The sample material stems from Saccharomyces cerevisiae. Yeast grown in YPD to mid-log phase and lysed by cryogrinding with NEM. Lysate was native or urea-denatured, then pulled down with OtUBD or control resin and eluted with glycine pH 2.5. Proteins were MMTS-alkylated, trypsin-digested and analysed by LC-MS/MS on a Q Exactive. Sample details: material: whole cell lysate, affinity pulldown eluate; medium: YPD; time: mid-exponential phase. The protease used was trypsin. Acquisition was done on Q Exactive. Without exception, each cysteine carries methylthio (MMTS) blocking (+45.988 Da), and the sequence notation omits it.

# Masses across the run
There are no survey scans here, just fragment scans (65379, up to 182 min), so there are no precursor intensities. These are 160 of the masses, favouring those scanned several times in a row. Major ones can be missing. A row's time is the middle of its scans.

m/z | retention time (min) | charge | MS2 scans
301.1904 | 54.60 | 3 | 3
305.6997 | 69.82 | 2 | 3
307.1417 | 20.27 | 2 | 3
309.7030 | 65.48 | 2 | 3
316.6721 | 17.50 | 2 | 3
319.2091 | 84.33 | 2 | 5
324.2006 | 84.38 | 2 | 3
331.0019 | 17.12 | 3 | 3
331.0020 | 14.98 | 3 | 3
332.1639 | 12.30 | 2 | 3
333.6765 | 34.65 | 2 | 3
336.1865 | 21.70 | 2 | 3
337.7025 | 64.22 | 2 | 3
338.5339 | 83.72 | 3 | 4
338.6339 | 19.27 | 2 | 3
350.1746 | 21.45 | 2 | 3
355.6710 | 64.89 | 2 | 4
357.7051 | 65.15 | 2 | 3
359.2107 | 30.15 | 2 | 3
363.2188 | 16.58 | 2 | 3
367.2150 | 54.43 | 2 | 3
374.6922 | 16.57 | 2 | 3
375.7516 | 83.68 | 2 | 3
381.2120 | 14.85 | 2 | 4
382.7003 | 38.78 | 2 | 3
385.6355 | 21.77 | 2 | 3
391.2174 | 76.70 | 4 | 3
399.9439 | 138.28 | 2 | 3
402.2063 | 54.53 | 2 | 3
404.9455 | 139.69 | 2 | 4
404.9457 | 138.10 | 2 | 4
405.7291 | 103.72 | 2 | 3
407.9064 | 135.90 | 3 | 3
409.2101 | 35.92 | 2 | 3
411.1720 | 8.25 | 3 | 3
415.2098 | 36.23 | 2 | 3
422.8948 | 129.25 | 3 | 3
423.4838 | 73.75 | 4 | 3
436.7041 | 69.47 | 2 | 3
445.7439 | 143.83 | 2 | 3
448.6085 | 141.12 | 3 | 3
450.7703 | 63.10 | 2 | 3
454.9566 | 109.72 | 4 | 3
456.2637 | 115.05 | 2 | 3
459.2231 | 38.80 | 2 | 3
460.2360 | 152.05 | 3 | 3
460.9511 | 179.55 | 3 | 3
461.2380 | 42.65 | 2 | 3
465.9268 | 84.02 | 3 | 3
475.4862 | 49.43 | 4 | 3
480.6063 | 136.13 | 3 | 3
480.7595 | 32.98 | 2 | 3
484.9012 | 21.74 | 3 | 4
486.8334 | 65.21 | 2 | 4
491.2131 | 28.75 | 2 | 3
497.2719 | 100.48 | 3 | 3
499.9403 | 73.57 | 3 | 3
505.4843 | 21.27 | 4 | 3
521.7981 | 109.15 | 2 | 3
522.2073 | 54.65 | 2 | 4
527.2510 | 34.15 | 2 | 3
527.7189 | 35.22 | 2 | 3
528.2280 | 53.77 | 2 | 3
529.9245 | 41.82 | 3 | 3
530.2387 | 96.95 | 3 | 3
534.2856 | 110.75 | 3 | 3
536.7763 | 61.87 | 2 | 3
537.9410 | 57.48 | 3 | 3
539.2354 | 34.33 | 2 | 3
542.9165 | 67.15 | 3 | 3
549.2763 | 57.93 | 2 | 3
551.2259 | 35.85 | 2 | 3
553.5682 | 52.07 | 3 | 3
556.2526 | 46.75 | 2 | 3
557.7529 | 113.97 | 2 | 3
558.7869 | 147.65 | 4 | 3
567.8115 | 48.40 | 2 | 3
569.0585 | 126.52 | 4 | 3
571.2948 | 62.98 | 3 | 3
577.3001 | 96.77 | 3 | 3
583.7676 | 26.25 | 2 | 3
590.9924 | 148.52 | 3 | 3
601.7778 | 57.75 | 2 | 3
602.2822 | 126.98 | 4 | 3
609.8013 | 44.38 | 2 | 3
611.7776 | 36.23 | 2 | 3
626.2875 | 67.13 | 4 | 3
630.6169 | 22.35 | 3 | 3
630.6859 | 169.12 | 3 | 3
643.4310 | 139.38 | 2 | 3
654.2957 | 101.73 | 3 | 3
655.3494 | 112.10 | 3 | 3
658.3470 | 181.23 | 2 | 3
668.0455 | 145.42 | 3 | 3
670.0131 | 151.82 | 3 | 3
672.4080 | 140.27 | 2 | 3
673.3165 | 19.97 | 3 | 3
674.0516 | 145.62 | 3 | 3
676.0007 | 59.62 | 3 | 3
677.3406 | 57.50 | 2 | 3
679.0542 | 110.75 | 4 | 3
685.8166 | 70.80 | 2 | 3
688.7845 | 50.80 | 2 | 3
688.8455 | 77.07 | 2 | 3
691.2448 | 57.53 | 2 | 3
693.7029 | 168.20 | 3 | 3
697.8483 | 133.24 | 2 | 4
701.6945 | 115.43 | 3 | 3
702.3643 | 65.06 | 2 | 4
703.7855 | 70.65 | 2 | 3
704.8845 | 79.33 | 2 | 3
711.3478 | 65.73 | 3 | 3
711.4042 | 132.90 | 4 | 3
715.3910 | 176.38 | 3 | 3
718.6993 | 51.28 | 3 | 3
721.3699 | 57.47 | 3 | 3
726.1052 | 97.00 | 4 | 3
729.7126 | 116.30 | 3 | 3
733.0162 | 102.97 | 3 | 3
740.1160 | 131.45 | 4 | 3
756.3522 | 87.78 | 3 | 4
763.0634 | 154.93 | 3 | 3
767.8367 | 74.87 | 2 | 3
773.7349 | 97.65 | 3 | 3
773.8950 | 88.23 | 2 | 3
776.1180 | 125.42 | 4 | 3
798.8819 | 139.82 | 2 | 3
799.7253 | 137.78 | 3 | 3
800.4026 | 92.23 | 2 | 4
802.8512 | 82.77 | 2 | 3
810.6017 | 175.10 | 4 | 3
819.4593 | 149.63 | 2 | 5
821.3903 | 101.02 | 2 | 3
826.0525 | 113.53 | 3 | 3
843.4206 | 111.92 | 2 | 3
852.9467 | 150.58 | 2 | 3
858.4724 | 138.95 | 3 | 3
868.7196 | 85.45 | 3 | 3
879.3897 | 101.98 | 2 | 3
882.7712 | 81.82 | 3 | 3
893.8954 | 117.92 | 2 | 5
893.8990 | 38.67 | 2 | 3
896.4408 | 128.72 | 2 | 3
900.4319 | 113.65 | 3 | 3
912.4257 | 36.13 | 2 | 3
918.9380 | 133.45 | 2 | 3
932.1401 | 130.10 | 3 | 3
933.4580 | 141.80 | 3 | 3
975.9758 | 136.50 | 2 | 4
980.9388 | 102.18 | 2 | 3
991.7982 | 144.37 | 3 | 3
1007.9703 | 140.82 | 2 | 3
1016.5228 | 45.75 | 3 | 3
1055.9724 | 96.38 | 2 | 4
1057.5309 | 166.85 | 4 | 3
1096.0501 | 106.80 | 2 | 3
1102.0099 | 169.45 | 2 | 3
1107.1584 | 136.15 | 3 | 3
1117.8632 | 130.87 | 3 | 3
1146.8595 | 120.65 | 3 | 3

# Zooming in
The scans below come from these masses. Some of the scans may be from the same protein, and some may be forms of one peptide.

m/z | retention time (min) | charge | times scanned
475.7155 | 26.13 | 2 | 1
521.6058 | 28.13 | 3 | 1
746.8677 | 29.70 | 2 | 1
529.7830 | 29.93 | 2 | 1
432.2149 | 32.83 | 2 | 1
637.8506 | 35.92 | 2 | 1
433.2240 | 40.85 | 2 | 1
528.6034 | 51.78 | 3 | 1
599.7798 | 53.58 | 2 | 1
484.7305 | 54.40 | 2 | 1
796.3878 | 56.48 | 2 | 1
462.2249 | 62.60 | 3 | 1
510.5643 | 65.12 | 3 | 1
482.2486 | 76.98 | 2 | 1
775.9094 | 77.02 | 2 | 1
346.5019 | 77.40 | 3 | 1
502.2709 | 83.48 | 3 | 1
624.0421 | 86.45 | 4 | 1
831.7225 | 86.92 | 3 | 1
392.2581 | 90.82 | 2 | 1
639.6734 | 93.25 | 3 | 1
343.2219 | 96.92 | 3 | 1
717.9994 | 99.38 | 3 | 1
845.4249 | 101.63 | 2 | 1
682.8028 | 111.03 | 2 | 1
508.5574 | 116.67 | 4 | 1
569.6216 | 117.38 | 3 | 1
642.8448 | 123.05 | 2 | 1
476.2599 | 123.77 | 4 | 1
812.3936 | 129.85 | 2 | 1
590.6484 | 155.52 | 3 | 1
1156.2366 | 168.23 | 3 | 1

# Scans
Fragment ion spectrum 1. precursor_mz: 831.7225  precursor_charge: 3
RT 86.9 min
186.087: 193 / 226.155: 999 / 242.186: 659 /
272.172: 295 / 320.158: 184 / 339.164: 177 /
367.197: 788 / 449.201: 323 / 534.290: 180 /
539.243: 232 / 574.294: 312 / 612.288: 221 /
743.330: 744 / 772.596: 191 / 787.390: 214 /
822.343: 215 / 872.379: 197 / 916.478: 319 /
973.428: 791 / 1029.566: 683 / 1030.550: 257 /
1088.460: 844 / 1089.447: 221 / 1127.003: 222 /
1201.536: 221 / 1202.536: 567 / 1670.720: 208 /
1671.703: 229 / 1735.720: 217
Annotation: 226.155 (int(PK)), 242.186 (b2), 367.197 (y3), 534.290 (b4), 539.243 (y5), 743.330 (y7), 872.379 (y8), 973.428 (y9), 1088.460 (y10), 1201.536 (y11), 1670.720 (y16-64)
Best match: LKYEPKPDSSM(ox)LDTEGFGDGYK 0.90

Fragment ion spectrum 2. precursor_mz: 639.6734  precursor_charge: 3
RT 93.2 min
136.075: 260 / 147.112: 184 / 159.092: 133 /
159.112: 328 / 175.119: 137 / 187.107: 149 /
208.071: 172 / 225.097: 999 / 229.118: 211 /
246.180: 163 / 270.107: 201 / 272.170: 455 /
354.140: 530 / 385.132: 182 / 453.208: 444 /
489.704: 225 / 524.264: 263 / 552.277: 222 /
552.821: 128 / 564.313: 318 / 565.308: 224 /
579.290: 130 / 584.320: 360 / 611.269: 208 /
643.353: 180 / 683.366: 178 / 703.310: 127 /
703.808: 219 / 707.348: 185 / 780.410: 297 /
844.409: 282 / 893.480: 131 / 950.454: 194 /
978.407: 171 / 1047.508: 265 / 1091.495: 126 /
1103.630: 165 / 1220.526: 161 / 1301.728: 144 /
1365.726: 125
Annotation: 175.119 (y1), 225.097 (b2), 354.140 (b3), 453.208 (b4), 552.277 (b5), 579.290 (y5), 584.320 (y10^2), 643.353 (y6-64), 683.366 (y12^2), 707.348 (y6), 780.410 (y7-64), 844.409 (y7), 1103.630 (y10-64), 1301.728 (y12-64), 1365.726 (y12)
Best match: SHEVVPTPLIHQISGM(ox)R 0.99

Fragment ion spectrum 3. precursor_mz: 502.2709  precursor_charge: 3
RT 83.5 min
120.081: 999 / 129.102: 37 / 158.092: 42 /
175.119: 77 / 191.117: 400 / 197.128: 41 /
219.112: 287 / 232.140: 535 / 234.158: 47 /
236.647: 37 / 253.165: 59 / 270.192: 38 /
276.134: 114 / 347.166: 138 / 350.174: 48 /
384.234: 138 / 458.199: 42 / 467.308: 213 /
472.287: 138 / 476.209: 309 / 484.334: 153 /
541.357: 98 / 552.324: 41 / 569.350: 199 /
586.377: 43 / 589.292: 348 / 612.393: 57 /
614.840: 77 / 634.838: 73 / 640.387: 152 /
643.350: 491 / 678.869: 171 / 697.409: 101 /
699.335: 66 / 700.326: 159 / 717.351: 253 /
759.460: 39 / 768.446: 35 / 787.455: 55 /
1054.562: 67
Annotation: 120.081 (imm. F), 158.092 (y1-17), 175.119 (y1), 236.647 (y4^2), 350.174 (y6-17^2), 472.287 (y4), 699.335 (y6-17)
Best match: FKEILGTDEPTVR 0.60; or none of these 0.40

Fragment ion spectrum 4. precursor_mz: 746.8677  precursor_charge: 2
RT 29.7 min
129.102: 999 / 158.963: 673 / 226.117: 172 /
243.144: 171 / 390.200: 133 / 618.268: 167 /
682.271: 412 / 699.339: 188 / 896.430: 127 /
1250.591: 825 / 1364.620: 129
Annotation: 129.102 (y1-18), 226.117 (b2-17), 243.144 (b2), 896.430 (y7), 1250.591 (y10), 1364.620 (y11)
Best match: KNPQEAYEEEKK 0.90

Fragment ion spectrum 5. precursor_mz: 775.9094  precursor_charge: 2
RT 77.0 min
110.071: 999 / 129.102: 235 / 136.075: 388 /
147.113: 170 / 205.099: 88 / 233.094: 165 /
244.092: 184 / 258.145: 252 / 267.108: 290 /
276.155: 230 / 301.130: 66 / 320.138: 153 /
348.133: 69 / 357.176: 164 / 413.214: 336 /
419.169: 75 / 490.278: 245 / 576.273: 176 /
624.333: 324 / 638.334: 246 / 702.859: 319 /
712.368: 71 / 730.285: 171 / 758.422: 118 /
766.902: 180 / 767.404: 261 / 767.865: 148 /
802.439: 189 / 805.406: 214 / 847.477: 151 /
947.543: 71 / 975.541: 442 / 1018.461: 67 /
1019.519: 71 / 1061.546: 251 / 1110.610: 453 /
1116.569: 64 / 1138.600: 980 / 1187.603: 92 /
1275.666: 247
Annotation: 110.071 (imm. H), 129.102 (y1-18), 136.075 (imm. Y), 147.113 (y1), 258.145 (y2-18), 267.108 (int(HE)), 276.155 (y2), 301.130 (int(YH)), 413.214 (y3), 490.278 (b4), 576.273 (y4), 638.334 (b10^2), 702.859 (b11^2), 766.902 (prec-18^2), 767.404 (prec-17^2), 847.477 (b7), 947.543 (a8), 975.541 (b8), 1061.546 (y8), 1110.610 (a9), 1138.600 (b9), 1275.666 (b10)
Best match: VAYRPLFQYHEK 0.99

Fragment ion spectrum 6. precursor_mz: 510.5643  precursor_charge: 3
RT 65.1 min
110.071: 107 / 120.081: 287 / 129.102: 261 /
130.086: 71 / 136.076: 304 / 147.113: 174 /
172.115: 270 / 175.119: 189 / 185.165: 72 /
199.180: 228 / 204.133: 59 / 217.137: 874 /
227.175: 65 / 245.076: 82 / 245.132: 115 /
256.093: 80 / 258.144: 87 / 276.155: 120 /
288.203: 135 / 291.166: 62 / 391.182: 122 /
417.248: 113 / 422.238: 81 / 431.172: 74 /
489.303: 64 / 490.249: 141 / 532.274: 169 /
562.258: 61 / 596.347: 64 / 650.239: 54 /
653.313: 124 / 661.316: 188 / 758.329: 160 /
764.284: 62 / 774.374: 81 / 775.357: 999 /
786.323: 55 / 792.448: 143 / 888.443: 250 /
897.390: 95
Annotation: 120.081 (imm. F), 129.102 (y1-18), 130.086 (y1-17), 136.076 (imm. Y), 147.113 (y1), 258.144 (y2-18), 276.155 (y2), 391.182 (y3), 490.249 (y4), 562.258 (b5), 653.313 (y5), 897.390 (y7)
Best match: GKDNFADEYVDEK 0.99

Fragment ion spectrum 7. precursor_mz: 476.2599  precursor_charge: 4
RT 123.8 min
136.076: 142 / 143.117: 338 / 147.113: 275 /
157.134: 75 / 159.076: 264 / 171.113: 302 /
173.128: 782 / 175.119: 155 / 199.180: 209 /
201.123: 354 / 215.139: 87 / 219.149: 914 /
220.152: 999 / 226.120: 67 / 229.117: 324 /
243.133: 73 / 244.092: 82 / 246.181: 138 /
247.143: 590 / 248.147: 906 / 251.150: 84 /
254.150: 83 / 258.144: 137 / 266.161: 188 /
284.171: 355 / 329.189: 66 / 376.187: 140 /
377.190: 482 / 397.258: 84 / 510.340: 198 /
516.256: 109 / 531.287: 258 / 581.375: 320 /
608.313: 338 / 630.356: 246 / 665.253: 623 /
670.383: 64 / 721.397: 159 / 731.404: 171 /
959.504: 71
Annotation: 143.117 (a2), 147.113 (y1), 171.113 (b2), 258.144 (b3), 266.161 (y2-18), 284.171 (y2), 397.258 (y3), 510.340 (y4), 581.375 (y5)
Best match: VASLADKLDM(ox)NFALIHK 0.90

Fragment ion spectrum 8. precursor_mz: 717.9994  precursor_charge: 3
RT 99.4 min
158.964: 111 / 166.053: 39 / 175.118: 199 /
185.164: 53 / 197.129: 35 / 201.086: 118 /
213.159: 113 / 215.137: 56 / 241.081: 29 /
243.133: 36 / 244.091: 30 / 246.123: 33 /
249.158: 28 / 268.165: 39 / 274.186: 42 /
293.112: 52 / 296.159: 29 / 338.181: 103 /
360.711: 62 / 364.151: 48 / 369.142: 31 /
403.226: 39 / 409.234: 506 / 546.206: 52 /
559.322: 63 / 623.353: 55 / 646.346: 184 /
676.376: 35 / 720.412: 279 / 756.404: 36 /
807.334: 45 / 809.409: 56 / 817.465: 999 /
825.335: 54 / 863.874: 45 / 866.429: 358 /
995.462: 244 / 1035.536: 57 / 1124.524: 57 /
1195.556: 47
Annotation: 175.118 (y1), 197.129 (int(TL-18)), 201.086 (int(EA)), 215.137 (int(TL)), 244.091 (int(QD)), 293.112 (int(YE)), 296.159 (int(PPT)), 360.711 (y6^2), 364.151 (int(YEA)), 409.234 (y3), 623.353 (y5), 720.412 (y6), 807.334 (b7-18), 817.465 (y7), 825.335 (b7), 1035.536 (y9)
Best match: ASQDM(ox)YLYEAM(ox)PPTLPHR 0.90

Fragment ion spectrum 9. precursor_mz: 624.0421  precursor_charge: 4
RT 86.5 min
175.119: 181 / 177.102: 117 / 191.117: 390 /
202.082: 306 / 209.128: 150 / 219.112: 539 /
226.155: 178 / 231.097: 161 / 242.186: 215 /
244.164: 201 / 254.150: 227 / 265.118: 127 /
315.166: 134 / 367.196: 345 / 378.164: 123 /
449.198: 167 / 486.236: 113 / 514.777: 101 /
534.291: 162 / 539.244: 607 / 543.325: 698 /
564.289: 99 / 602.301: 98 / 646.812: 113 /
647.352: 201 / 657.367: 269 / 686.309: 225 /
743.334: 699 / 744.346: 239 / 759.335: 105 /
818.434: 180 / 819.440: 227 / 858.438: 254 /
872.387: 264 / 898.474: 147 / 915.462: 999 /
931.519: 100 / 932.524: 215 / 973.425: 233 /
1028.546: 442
Same neutral mass as scan 1, in a different charge state and at about the same time. Shared peaks include scan 1's b2, b4, y3, y5, y7 and y9.
Annotation: 242.186 (b2), 367.196 (y3), 534.291 (b4), 539.244 (y5), 564.289 (b10-18^2), 646.812 (b11^2), 686.309 (y6), 743.334 (y7), 973.425 (y9)
Best match: LKYEPKPDSSM(ox)LDTEGFGDGYK 0.90

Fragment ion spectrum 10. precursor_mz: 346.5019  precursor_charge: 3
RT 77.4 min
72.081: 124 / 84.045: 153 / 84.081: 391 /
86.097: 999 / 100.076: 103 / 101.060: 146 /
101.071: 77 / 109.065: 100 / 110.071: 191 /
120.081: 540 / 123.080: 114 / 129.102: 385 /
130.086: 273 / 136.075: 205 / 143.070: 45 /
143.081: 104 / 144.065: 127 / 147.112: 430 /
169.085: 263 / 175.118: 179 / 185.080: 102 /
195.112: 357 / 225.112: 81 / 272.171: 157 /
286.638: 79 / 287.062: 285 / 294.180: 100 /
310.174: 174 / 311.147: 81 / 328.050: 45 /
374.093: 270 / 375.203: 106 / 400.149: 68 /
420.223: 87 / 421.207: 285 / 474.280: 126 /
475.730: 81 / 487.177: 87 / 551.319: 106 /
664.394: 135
Annotation: 84.045 (imm. Q-17), 84.081 (imm. K-17), 86.097 (imm. L/I), 101.071 (imm. Q), 110.071 (imm. H), 129.102 (y1-18), 130.086 (y1-17), 136.075 (imm. Y), 147.112 (y1), 287.062 (int(CH)), 310.174 (y2), 374.093 (b3), 420.223 (y3-18), 421.207 (y3-17), 475.730 (y7^2), 487.177 (b4), 551.319 (y4), 664.394 (y5)
Best match: SCHILQYK 0.99

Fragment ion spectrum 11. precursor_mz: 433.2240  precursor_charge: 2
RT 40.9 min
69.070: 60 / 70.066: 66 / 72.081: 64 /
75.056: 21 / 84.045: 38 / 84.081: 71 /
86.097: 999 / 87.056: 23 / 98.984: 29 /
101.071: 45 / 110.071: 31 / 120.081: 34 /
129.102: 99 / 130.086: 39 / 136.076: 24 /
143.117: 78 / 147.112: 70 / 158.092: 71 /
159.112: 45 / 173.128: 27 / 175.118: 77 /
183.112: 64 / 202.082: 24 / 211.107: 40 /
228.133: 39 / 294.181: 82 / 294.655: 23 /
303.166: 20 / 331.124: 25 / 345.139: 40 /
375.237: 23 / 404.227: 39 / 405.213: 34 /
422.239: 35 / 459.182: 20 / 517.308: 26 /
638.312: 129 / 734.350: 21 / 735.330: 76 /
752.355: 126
Annotation: 84.045 (imm. E-18), 84.081 (imm. K-17), 86.097 (imm. L/I), 87.056 (imm. N), 101.071 (imm. Q), 120.081 (imm. F), 129.102 (y1-18), 130.086 (y1-17), 147.112 (y1), 202.082 (int(NS)), 211.107 (b2-17), 228.133 (b2), 294.181 (y2), 331.124 (int(NSE)), 345.139 (int(SEQ)), 404.227 (y3-18), 405.213 (y3-17), 422.239 (y3), 459.182 (int(NSEQ)), 638.312 (y5), 734.350 (y6-18), 735.330 (y6-17), 752.355 (y6)
Best match: INSEQFK 0.99

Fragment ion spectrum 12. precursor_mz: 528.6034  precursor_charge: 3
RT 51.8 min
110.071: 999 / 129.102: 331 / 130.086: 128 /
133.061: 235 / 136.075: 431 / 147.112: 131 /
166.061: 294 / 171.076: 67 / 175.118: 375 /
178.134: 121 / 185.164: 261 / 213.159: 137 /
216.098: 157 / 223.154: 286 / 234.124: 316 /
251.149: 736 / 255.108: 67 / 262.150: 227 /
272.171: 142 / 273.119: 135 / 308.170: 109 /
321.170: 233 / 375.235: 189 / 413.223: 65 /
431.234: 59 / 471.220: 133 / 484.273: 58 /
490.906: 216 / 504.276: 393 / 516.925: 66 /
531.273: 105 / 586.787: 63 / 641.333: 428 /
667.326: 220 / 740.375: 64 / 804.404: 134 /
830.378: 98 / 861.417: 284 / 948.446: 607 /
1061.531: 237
Annotation: 110.071 (imm. H), 136.075 (imm. Y), 175.118 (y1), 216.098 (int(SQ)), 223.154 (a2), 251.149 (b2), 255.108 (int(GSQ-18)), 262.150 (y2), 273.119 (int(GSQ)), 308.170 (b3), 321.170 (y5^2), 375.235 (y3), 490.906 (y13^3), 504.276 (y4), 531.273 (y9^2), 586.787 (y10-17^2), 641.333 (y5), 667.326 (y12^2), 804.404 (y6), 861.417 (y7), 948.446 (y8), 1061.531 (y9)
Best match: LHGSQLSGYHEISR 0.99

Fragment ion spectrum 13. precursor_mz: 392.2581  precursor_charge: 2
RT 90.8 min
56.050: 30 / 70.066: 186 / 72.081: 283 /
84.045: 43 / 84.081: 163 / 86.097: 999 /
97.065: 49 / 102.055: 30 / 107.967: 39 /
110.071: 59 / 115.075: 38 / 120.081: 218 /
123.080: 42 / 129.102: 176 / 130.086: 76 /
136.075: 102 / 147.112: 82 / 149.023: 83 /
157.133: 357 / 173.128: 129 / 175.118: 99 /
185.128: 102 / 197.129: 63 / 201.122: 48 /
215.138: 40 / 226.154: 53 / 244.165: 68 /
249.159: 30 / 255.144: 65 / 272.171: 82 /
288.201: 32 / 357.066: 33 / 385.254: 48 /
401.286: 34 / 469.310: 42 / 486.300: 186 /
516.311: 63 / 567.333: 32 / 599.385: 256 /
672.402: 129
Annotation: 70.066 (imm. P), 86.097 (imm. L/I), 157.133 (a2), 175.118 (y1), 185.128 (b2), 197.129 (int(LT-18)), 215.138 (int(LT)), 255.144 (y2-17), 272.171 (y2), 385.254 (y3), 486.300 (y4), 599.385 (y5)
Best match: AILTIPR 0.85; or none of these 0.15

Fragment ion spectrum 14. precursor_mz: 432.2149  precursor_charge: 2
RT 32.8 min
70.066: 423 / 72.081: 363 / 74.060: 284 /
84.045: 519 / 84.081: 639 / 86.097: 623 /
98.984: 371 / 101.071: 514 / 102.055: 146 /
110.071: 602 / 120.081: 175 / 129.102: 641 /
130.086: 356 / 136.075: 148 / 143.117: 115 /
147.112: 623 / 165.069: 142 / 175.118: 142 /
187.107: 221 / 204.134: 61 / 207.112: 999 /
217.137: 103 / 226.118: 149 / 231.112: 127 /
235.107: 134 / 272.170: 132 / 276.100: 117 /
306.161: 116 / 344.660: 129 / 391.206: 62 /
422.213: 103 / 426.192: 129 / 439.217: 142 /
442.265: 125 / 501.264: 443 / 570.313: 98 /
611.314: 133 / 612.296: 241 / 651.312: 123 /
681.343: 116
Annotation: 70.066 (imm. P), 84.045 (imm. E-18), 84.081 (imm. K-17), 101.071 (imm. Q), 102.055 (imm. E), 120.081 (imm. F), 129.102 (y1-18), 130.086 (y1-17), 147.112 (y1), 207.112 (a2), 235.107 (b2), 306.161 (y5-18^2), 501.264 (y4), 611.314 (y5-18), 612.296 (y5-17)
Best match: SFQPQEK 0.90

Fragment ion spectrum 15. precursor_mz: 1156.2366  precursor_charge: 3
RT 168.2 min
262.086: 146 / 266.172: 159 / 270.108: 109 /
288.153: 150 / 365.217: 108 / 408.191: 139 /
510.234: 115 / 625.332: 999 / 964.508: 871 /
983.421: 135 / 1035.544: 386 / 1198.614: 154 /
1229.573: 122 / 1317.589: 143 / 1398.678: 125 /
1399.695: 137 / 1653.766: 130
Annotation: 262.086 (b2), 270.108 (int(PGD)), 365.217 (y3), 408.191 (int(PYF)), 625.332 (y5), 964.508 (y8), 983.421 (b9), 1035.544 (y9), 1198.614 (y10), 1229.573 (b11), 1398.678 (y12)
Best match: NM(ox)IYGYGPAFVSPGDSVAIIAEYAPEIPYFAK 0.90

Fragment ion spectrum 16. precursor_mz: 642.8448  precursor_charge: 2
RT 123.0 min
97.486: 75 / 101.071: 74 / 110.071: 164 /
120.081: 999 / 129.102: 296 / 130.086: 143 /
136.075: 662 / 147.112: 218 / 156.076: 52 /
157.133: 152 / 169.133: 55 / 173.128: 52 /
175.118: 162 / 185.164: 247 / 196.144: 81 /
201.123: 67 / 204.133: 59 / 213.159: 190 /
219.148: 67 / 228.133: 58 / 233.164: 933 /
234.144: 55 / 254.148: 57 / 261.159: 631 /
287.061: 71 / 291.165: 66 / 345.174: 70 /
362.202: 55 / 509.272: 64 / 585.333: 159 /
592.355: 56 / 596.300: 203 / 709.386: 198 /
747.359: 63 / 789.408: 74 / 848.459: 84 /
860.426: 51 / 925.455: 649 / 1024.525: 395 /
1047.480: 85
Annotation: 101.071 (imm. Q), 120.081 (imm. F), 129.102 (y1-18), 130.086 (y1-17), 147.112 (y1), 173.128 (int(LS-28)), 201.123 (int(LS)), 233.164 (a2), 234.144 (y2), 261.159 (b2), 345.174 (y3-17), 362.202 (y3), 509.272 (y4), 596.300 (y5), 709.386 (y6), 925.455 (y8), 1024.525 (y9)
Best match: LFVSELSFQSK 0.99

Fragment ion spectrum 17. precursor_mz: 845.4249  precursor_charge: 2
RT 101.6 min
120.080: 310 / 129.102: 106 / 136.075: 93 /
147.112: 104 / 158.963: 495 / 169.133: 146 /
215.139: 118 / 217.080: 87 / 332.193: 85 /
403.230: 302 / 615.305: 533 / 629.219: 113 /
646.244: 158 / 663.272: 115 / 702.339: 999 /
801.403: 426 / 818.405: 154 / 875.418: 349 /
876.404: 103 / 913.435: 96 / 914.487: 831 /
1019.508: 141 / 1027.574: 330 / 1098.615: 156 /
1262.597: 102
Annotation: 120.080 (imm. F), 129.102 (y1-18), 147.112 (y1), 217.080 (b2), 332.193 (y4), 403.230 (y5), 615.305 (y7), 646.244 (b6-17), 663.272 (b6), 702.339 (y8), 801.403 (y9), 914.487 (y10), 1027.574 (y11), 1098.615 (y12)
Best match: TDFNNAILVSPDAGGAK 0.99

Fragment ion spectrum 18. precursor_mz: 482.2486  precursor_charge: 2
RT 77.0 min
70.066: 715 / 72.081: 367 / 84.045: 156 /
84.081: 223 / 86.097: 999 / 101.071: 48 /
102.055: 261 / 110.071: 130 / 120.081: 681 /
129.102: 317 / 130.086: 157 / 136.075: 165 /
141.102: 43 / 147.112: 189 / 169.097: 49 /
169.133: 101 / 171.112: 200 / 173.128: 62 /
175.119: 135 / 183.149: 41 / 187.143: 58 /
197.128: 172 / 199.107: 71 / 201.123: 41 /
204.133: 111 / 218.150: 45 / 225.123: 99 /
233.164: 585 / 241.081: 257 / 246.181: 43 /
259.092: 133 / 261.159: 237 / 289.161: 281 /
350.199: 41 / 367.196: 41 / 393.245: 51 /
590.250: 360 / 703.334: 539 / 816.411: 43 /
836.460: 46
Annotation: 84.045 (imm. E-18), 86.097 (imm. L/I), 102.055 (imm. E), 120.081 (imm. F), 171.112 (int(LG)), 175.119 (y1), 233.164 (a2), 261.159 (b2), 289.161 (y2), 590.250 (y5), 703.334 (y6), 816.411 (y7)
Best match: FLLGEDNR 0.99

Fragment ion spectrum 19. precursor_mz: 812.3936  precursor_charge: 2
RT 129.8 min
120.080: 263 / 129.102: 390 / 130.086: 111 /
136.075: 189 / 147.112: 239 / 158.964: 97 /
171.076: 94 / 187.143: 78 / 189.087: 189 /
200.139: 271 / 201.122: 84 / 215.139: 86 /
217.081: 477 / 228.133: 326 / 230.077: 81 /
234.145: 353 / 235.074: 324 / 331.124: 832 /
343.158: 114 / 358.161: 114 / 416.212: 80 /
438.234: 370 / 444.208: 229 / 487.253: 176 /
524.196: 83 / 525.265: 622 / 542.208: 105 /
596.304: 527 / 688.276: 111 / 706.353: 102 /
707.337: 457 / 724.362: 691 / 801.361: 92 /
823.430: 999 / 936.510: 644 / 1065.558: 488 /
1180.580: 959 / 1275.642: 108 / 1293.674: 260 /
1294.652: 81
Annotation: 120.080 (imm. F), 129.102 (y1-18), 130.086 (y1-17), 147.112 (y1), 189.087 (a2), 200.139 (int(NL-28)), 217.081 (b2), 228.133 (int(NL)), 230.077 (int(DN)), 234.145 (y2), 331.124 (b3), 343.158 (int(DNL)), 358.161 (int(LDE)), 416.212 (a4), 438.234 (y4), 444.208 (b4), 525.265 (y5), 542.208 (b5-17), 596.304 (y6), 688.276 (b6), 706.353 (y7-18), 707.337 (y7-17), 724.362 (y7), 801.361 (b7), 823.430 (y8), 936.510 (y9), 1065.558 (y10), 1180.580 (y11), 1293.674 (y12)
Best match: TDNLDELVQASGFSK 0.99

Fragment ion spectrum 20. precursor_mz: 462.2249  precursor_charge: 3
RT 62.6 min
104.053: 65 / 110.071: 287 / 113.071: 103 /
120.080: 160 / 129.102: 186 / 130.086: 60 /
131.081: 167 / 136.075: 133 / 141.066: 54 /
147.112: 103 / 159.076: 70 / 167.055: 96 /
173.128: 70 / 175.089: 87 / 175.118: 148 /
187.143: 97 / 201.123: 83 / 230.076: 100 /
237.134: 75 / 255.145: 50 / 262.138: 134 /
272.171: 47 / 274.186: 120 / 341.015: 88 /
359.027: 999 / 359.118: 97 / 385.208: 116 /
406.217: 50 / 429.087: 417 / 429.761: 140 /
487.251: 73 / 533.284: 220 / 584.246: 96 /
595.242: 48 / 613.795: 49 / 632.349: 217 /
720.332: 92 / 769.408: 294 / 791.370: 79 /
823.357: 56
Annotation: 110.071 (imm. H), 120.080 (imm. F), 131.081 (a2), 141.066 (b2-18), 159.076 (b2), 175.118 (y1), 255.145 (y2-17), 272.171 (y2), 359.118 (int(DNE)), 385.208 (y6^2), 533.284 (y4), 613.795 (y10^2), 632.349 (y5), 769.408 (y6)
Best match: GTDNEVHVFNPR 0.99

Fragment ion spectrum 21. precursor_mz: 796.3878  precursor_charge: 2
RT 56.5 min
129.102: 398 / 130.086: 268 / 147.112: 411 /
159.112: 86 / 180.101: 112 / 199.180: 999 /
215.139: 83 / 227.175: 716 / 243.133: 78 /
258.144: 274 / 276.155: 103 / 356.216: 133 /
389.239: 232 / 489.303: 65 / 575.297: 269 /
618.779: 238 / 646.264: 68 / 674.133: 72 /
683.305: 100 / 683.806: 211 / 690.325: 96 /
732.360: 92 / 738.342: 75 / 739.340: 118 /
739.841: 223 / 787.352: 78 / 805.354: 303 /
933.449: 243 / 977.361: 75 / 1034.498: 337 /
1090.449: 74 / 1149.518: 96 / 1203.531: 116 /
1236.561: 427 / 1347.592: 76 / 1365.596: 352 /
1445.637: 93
Annotation: 129.102 (y1-18), 130.086 (y1-17), 147.112 (y1), 199.180 (a2), 215.139 (int(LE-28)), 227.175 (b2), 243.133 (int(LE)), 258.144 (y2-18), 276.155 (y2), 356.216 (b3), 389.239 (y3), 575.297 (y5), 618.779 (y11^2), 683.305 (y12^2), 690.325 (y6), 739.841 (y13^2), 787.352 (y7-18), 805.354 (y7), 933.449 (y8), 1034.498 (y9), 1149.518 (y10), 1203.531 (b11), 1236.561 (y11), 1347.592 (y12-18), 1365.596 (y12), 1445.637 (b13)
Best match: LLESDTKDDADLEK 0.99

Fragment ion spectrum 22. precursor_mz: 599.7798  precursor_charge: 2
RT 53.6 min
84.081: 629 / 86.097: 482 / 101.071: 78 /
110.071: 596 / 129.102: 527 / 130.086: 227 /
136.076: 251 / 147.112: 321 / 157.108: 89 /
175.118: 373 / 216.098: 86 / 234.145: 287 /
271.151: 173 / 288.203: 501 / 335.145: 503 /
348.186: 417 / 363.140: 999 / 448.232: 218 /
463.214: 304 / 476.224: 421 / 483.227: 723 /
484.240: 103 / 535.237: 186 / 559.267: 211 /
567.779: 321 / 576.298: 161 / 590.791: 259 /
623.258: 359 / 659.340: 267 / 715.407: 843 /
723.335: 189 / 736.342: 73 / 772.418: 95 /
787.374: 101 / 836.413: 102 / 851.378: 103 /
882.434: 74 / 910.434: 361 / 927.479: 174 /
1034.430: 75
Annotation: 84.081 (imm. K-17), 101.071 (imm. Q), 129.102 (y1-18), 130.086 (y1-17), 147.112 (y1), 234.145 (y2), 463.214 (y4), 736.342 (b6), 1034.430 (b9-18)
Best match: KQSMFNNDSK 0.60; or none of these 0.40

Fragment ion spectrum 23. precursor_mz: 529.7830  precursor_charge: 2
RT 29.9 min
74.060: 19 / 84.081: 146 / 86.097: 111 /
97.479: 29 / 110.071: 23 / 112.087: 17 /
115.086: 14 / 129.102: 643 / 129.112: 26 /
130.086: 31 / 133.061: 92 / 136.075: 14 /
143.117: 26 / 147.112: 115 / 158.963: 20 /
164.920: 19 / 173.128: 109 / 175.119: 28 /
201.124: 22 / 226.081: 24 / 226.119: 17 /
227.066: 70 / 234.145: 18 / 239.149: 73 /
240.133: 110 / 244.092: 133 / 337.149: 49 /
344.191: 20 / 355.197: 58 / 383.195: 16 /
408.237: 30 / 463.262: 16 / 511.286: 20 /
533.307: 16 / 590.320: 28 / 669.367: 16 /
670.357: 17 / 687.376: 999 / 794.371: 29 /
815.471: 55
Annotation: 74.060 (imm. T), 84.081 (imm. K-17), 86.097 (imm. L/I), 112.087 (imm. R-17), 129.112 (imm. R), 175.119 (y1), 226.081 (b2-18), 227.066 (b2-17), 244.092 (b2), 344.191 (y7^2), 408.237 (y8^2), 463.262 (y9-18^2), 533.307 (y5), 590.320 (y6), 669.367 (y7-18), 670.357 (y7-17), 687.376 (y7), 815.471 (y8)
Best match: DQKPGTSGLR 0.99

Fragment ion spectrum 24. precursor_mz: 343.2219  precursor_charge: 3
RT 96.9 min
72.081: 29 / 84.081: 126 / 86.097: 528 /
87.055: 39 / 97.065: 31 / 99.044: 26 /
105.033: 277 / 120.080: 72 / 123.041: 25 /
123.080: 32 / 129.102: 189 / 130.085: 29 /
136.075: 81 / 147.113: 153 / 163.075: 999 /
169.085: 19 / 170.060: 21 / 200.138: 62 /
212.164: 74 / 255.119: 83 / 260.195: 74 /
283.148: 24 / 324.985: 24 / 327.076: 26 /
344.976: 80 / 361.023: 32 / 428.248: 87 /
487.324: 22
Annotation: 84.081 (imm. K-17), 86.097 (imm. L/I), 87.055 (imm. N), 129.102 (y1-18), 130.085 (y1-17), 147.113 (y1), 200.138 (b2), 260.195 (y2), 428.248 (b4), 487.324 (y4)
Best match: AKIDINLLK 0.95

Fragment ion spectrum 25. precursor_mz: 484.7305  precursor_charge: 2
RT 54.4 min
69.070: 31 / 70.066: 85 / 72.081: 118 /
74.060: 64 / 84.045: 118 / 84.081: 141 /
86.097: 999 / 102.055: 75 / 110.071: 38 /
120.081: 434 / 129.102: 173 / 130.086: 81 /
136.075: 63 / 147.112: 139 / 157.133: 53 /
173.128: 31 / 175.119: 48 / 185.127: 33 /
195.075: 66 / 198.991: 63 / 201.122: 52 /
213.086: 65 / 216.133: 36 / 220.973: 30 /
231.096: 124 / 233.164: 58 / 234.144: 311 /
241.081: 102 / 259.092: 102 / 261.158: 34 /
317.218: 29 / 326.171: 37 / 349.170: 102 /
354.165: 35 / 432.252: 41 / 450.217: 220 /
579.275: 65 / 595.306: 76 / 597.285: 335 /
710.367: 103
Annotation: 74.060 (imm. T), 84.045 (imm. E-18), 84.081 (imm. K-17), 86.097 (imm. L/I), 102.055 (a1), 120.081 (imm. F), 129.102 (y1-18), 130.086 (y1-17), 147.112 (y1), 216.133 (y2-18), 231.096 (a2), 233.164 (int(IF-28)), 234.144 (y2), 241.081 (b2-18), 259.092 (b2), 261.158 (int(IF)), 349.170 (y3), 354.165 (b3-18), 450.217 (y4), 579.275 (y5-18), 597.285 (y5), 710.367 (y6)
Best match: EEIFTDSK 0.99

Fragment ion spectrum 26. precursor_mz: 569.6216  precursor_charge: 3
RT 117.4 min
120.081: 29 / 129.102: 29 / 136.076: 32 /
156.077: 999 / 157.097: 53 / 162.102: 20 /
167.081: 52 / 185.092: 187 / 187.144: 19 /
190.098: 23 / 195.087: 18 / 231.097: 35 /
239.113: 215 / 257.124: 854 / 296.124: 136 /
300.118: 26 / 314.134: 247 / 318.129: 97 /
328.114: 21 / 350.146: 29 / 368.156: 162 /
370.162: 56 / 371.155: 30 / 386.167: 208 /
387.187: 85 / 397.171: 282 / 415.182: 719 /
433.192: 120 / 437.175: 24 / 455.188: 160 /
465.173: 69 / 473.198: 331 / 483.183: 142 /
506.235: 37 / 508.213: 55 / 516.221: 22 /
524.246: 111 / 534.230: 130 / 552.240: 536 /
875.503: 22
Annotation: 129.102 (y1-18), 187.144 (y3^2)
Best match: SSSKDDDEIENLILK via the M+1 peak 0.30; or none of these 0.70

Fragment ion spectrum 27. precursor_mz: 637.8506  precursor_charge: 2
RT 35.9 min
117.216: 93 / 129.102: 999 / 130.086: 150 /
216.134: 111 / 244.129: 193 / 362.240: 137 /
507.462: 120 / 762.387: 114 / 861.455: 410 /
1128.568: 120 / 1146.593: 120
Annotation: 129.102 (y1-18), 130.086 (y1-17), 216.134 (a2), 244.129 (b2), 362.240 (y3), 762.387 (y7), 861.455 (y8), 1128.568 (b11), 1146.593 (y11)
Best match: KDGIVGDEVSKK 0.99

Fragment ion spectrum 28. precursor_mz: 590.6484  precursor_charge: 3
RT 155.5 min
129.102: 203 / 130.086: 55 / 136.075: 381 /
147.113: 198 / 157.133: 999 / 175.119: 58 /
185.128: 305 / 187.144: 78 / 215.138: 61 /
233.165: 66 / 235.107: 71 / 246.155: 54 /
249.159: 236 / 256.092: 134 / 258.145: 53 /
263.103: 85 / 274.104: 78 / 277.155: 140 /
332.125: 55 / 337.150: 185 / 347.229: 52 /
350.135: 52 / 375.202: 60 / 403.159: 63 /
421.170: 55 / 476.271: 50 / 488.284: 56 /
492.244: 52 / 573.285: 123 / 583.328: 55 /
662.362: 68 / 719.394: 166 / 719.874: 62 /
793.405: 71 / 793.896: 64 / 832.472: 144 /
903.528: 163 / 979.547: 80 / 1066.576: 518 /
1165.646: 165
Annotation: 129.102 (y1-18), 130.086 (y1-17), 147.113 (y1), 157.133 (a2), 185.128 (b2), 235.107 (int(SF)), 256.092 (int(DSA-18)), 258.145 (int(SAV)), 263.103 (int(FD)), 274.104 (int(DSA)), 332.125 (int(FDS-18)), 347.229 (y3), 350.135 (int(FDS)), 421.170 (int(FDSA)), 476.271 (y4), 573.285 (y5-18), 583.328 (y10^2), 662.362 (y12^2), 719.394 (y6), 719.874 (y13^2), 793.405 (y14^2), 832.472 (y7), 979.547 (y8), 1066.576 (y9), 1165.646 (y10)
Best match: ALFDSAVSFLKDESIK 0.99

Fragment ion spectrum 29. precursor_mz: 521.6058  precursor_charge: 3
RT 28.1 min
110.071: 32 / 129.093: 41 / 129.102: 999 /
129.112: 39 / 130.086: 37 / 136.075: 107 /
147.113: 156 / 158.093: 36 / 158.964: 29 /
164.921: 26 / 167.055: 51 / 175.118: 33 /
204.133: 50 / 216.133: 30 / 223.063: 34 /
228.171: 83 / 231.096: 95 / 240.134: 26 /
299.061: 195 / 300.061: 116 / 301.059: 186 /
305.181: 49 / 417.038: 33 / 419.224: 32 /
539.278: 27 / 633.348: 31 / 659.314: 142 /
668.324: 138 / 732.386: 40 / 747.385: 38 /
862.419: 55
Annotation: 129.102 (y1-18), 130.086 (y1-17), 147.113 (y1), 204.133 (y2), 228.171 (b2), 305.181 (y3), 419.224 (y4), 539.278 (y10^2), 633.348 (y6), 659.314 (y12-18^2), 668.324 (y12^2), 747.385 (y7), 862.419 (y8)
Best match: VKEESKDNLTNTGK 0.99

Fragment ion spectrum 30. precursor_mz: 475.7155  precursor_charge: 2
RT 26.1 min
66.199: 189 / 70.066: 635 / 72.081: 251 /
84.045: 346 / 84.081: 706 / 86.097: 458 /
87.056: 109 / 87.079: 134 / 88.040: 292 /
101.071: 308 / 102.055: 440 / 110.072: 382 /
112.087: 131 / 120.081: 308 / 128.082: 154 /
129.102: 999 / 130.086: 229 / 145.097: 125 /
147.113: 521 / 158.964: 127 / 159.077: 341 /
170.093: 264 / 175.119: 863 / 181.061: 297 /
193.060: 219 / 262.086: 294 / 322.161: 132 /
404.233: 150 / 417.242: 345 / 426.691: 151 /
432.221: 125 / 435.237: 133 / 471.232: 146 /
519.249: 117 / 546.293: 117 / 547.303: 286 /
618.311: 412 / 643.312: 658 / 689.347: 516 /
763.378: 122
Annotation: 84.045 (imm. Q-17), 84.081 (imm. K-17), 86.097 (imm. L/I), 87.056 (a1), 88.040 (imm. D), 101.071 (imm. Q), 129.102 (y1-18), 130.086 (y1-17), 147.113 (y1), 262.086 (b2), 618.311 (y5), 689.347 (y6)
Best match: NM(ox)AQDIDK 0.90

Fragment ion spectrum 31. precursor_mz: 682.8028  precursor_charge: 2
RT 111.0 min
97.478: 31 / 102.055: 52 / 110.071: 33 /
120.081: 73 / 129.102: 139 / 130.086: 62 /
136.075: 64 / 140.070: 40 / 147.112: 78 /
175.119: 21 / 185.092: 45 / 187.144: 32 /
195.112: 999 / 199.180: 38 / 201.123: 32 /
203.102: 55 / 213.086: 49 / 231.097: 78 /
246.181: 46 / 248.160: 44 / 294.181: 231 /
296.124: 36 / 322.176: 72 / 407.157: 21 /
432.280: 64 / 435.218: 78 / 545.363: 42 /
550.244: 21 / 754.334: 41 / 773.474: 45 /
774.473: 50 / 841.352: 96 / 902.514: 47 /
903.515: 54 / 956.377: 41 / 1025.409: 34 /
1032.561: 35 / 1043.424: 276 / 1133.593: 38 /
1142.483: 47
Annotation: no ion series assigned
Best match: none found

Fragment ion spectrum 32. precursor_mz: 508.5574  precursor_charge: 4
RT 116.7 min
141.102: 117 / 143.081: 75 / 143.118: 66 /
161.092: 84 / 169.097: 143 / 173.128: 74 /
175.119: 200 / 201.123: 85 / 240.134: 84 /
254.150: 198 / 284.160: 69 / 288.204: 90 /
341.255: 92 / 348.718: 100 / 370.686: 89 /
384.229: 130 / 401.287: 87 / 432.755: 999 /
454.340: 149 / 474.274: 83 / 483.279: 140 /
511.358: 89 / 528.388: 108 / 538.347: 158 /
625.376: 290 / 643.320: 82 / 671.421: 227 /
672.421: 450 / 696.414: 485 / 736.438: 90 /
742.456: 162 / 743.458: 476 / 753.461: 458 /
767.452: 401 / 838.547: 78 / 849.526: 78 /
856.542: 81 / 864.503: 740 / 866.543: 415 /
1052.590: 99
Annotation: 141.102 (int(PA-28)), 143.081 (int(AA)), 169.097 (int(PA)), 173.128 (int(LS-28)), 175.119 (y1), 201.123 (int(LS)), 240.134 (int(PAA)), 288.204 (y2), 341.255 (b3), 384.229 (y7^2), 401.287 (y3), 432.755 (y8^2), 454.340 (b4), 474.274 (y9-18^2), 483.279 (y9^2), 511.358 (b5), 538.347 (y4), 625.376 (y5), 696.414 (y6), 736.438 (b8-17), 753.461 (b8), 767.452 (y7), 838.547 (a9), 849.526 (b9-17), 864.503 (y8), 866.543 (b9), 1052.590 (y10)
Best match: KLVIGQGGLLSTPAASHIIR 0.99

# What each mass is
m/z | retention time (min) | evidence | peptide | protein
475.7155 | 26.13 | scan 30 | NM(ox)AQDIDK | BUD4
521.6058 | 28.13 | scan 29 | VKEESKDNLTNTGK | YSH1
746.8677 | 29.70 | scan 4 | KNPQEAYEEEKK | VTC3
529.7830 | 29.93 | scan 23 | DQKPGTSGLR | PGM1 (or a close relative)
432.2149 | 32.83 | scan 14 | SFQPQEK | SWD2
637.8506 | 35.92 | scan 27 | KDGIVGDEVSKK | PEX14
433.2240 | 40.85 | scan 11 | INSEQFK | VTC3
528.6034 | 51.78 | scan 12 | LHGSQLSGYHEISR | BUD4
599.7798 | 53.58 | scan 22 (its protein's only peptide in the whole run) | KQSMFNNDSK (uncertain) | CAT8, if the peptide is right (rests on one peptide)
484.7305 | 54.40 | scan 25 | EEIFTDSK | PAN5
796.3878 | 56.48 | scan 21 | LLESDTKDDADLEK | BUD4
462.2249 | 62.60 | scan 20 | GTDNEVHVFNPR | YSH1
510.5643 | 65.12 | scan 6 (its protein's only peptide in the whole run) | GKDNFADEYVDEK | EMG1 (rests on one peptide)
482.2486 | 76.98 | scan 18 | FLLGEDNR | VID30
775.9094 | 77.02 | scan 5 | VAYRPLFQYHEK | PAN5
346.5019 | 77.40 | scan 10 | SCHILQYK | YSH1
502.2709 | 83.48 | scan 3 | FKEILGTDEPTVR (uncertain) | PGM1, if the peptide is right
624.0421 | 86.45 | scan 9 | LKYEPKPDSSM(ox)LDTEGFGDGYK | RIO2
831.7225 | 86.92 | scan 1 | LKYEPKPDSSM(ox)LDTEGFGDGYK | RIO2
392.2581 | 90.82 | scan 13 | AILTIPR | KAP114
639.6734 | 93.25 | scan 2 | SHEVVPTPLIHQISGM(ox)R | RIO2
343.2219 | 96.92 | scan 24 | AKIDINLLK | BUD4
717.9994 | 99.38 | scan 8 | ASQDM(ox)YLYEAM(ox)PPTLPHR | PEX14
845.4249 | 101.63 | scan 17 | TDFNNAILVSPDAGGAK | PRS2
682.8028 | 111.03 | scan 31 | unknown | -
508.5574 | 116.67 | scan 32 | KLVIGQGGLLSTPAASHIIR | PGM1
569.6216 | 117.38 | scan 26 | SSSKDDDEIENLILK via the M+1 peak (only a guess) | VID30, if the peptide is right
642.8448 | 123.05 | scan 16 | LFVSELSFQSK | KAP114
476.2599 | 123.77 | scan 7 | VASLADKLDM(ox)NFALIHK | PRS2
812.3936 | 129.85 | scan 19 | TDNLDELVQASGFSK | RIO2
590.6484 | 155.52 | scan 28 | ALFDSAVSFLKDESIK | PEX14
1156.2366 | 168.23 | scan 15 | NM(ox)IYGYGPAFVSPGDSVAIIAEYAPEIPYFAK | PGM1

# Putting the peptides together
- Scans 1, 2, 9 and 19: 3 peptides of Serine/threonine-protein kinase RIO2 (RIO2, P40160). These scans cover residues 28-44, 284-305 and 318-332 of its 425 residues.
- Scans 4 and 11: 2 peptides of Vacuolar transporter chaperone 3 complex subunit 3 (VTC3, Q02725). These scans cover residues 94-100 and 559-570 of its 835 residues.
- Scans 5 and 25: 2 peptides of 2-dehydropantoate 2-reductase (PAN5, P38787). These scans cover residues 129-136 and 266-277 of its 379 residues.
- Scans 7 and 17: 2 peptides of Ribose-phosphate pyrophosphokinase 2 (PRS2, P38620). These scans cover residues 163-179 and 181-197 of its 318 residues.
- Scans 8, 27 and 28: 3 peptides of Peroxisomal membrane protein PEX14 (PEX14, P53112). These scans cover residues 11-26, 56-67 and 75-92 of its 341 residues.
- Scans 10, 20 and 29: 3 peptides of Endoribonuclease YSH1 (YSH1, Q06224). These scans cover residues 23-30, 452-463 and 609-622 of its 779 residues.
- Scans 12, 21, 24 and 30: 4 peptides of Bud site selection protein 4 (BUD4, P47136). These scans cover residues 128-135, 897-910, 1327-1340 and 1342-1350 of its 1447 residues.
- Scans 13 and 16: 2 peptides of Importin subunit beta-5 (KAP114, P53067). These scans cover residues 459-465 and 886-896 of its 1004 residues.
- Scans 15, 23 and 32: 3 peptides of Phosphoglucomutase 1 (PGM1, P33401). These scans cover residues 15-24, 85-104 and 297-328 of its 570 residues. 1 of the peptides could also come from a close relative. Scan 3 may belong here too.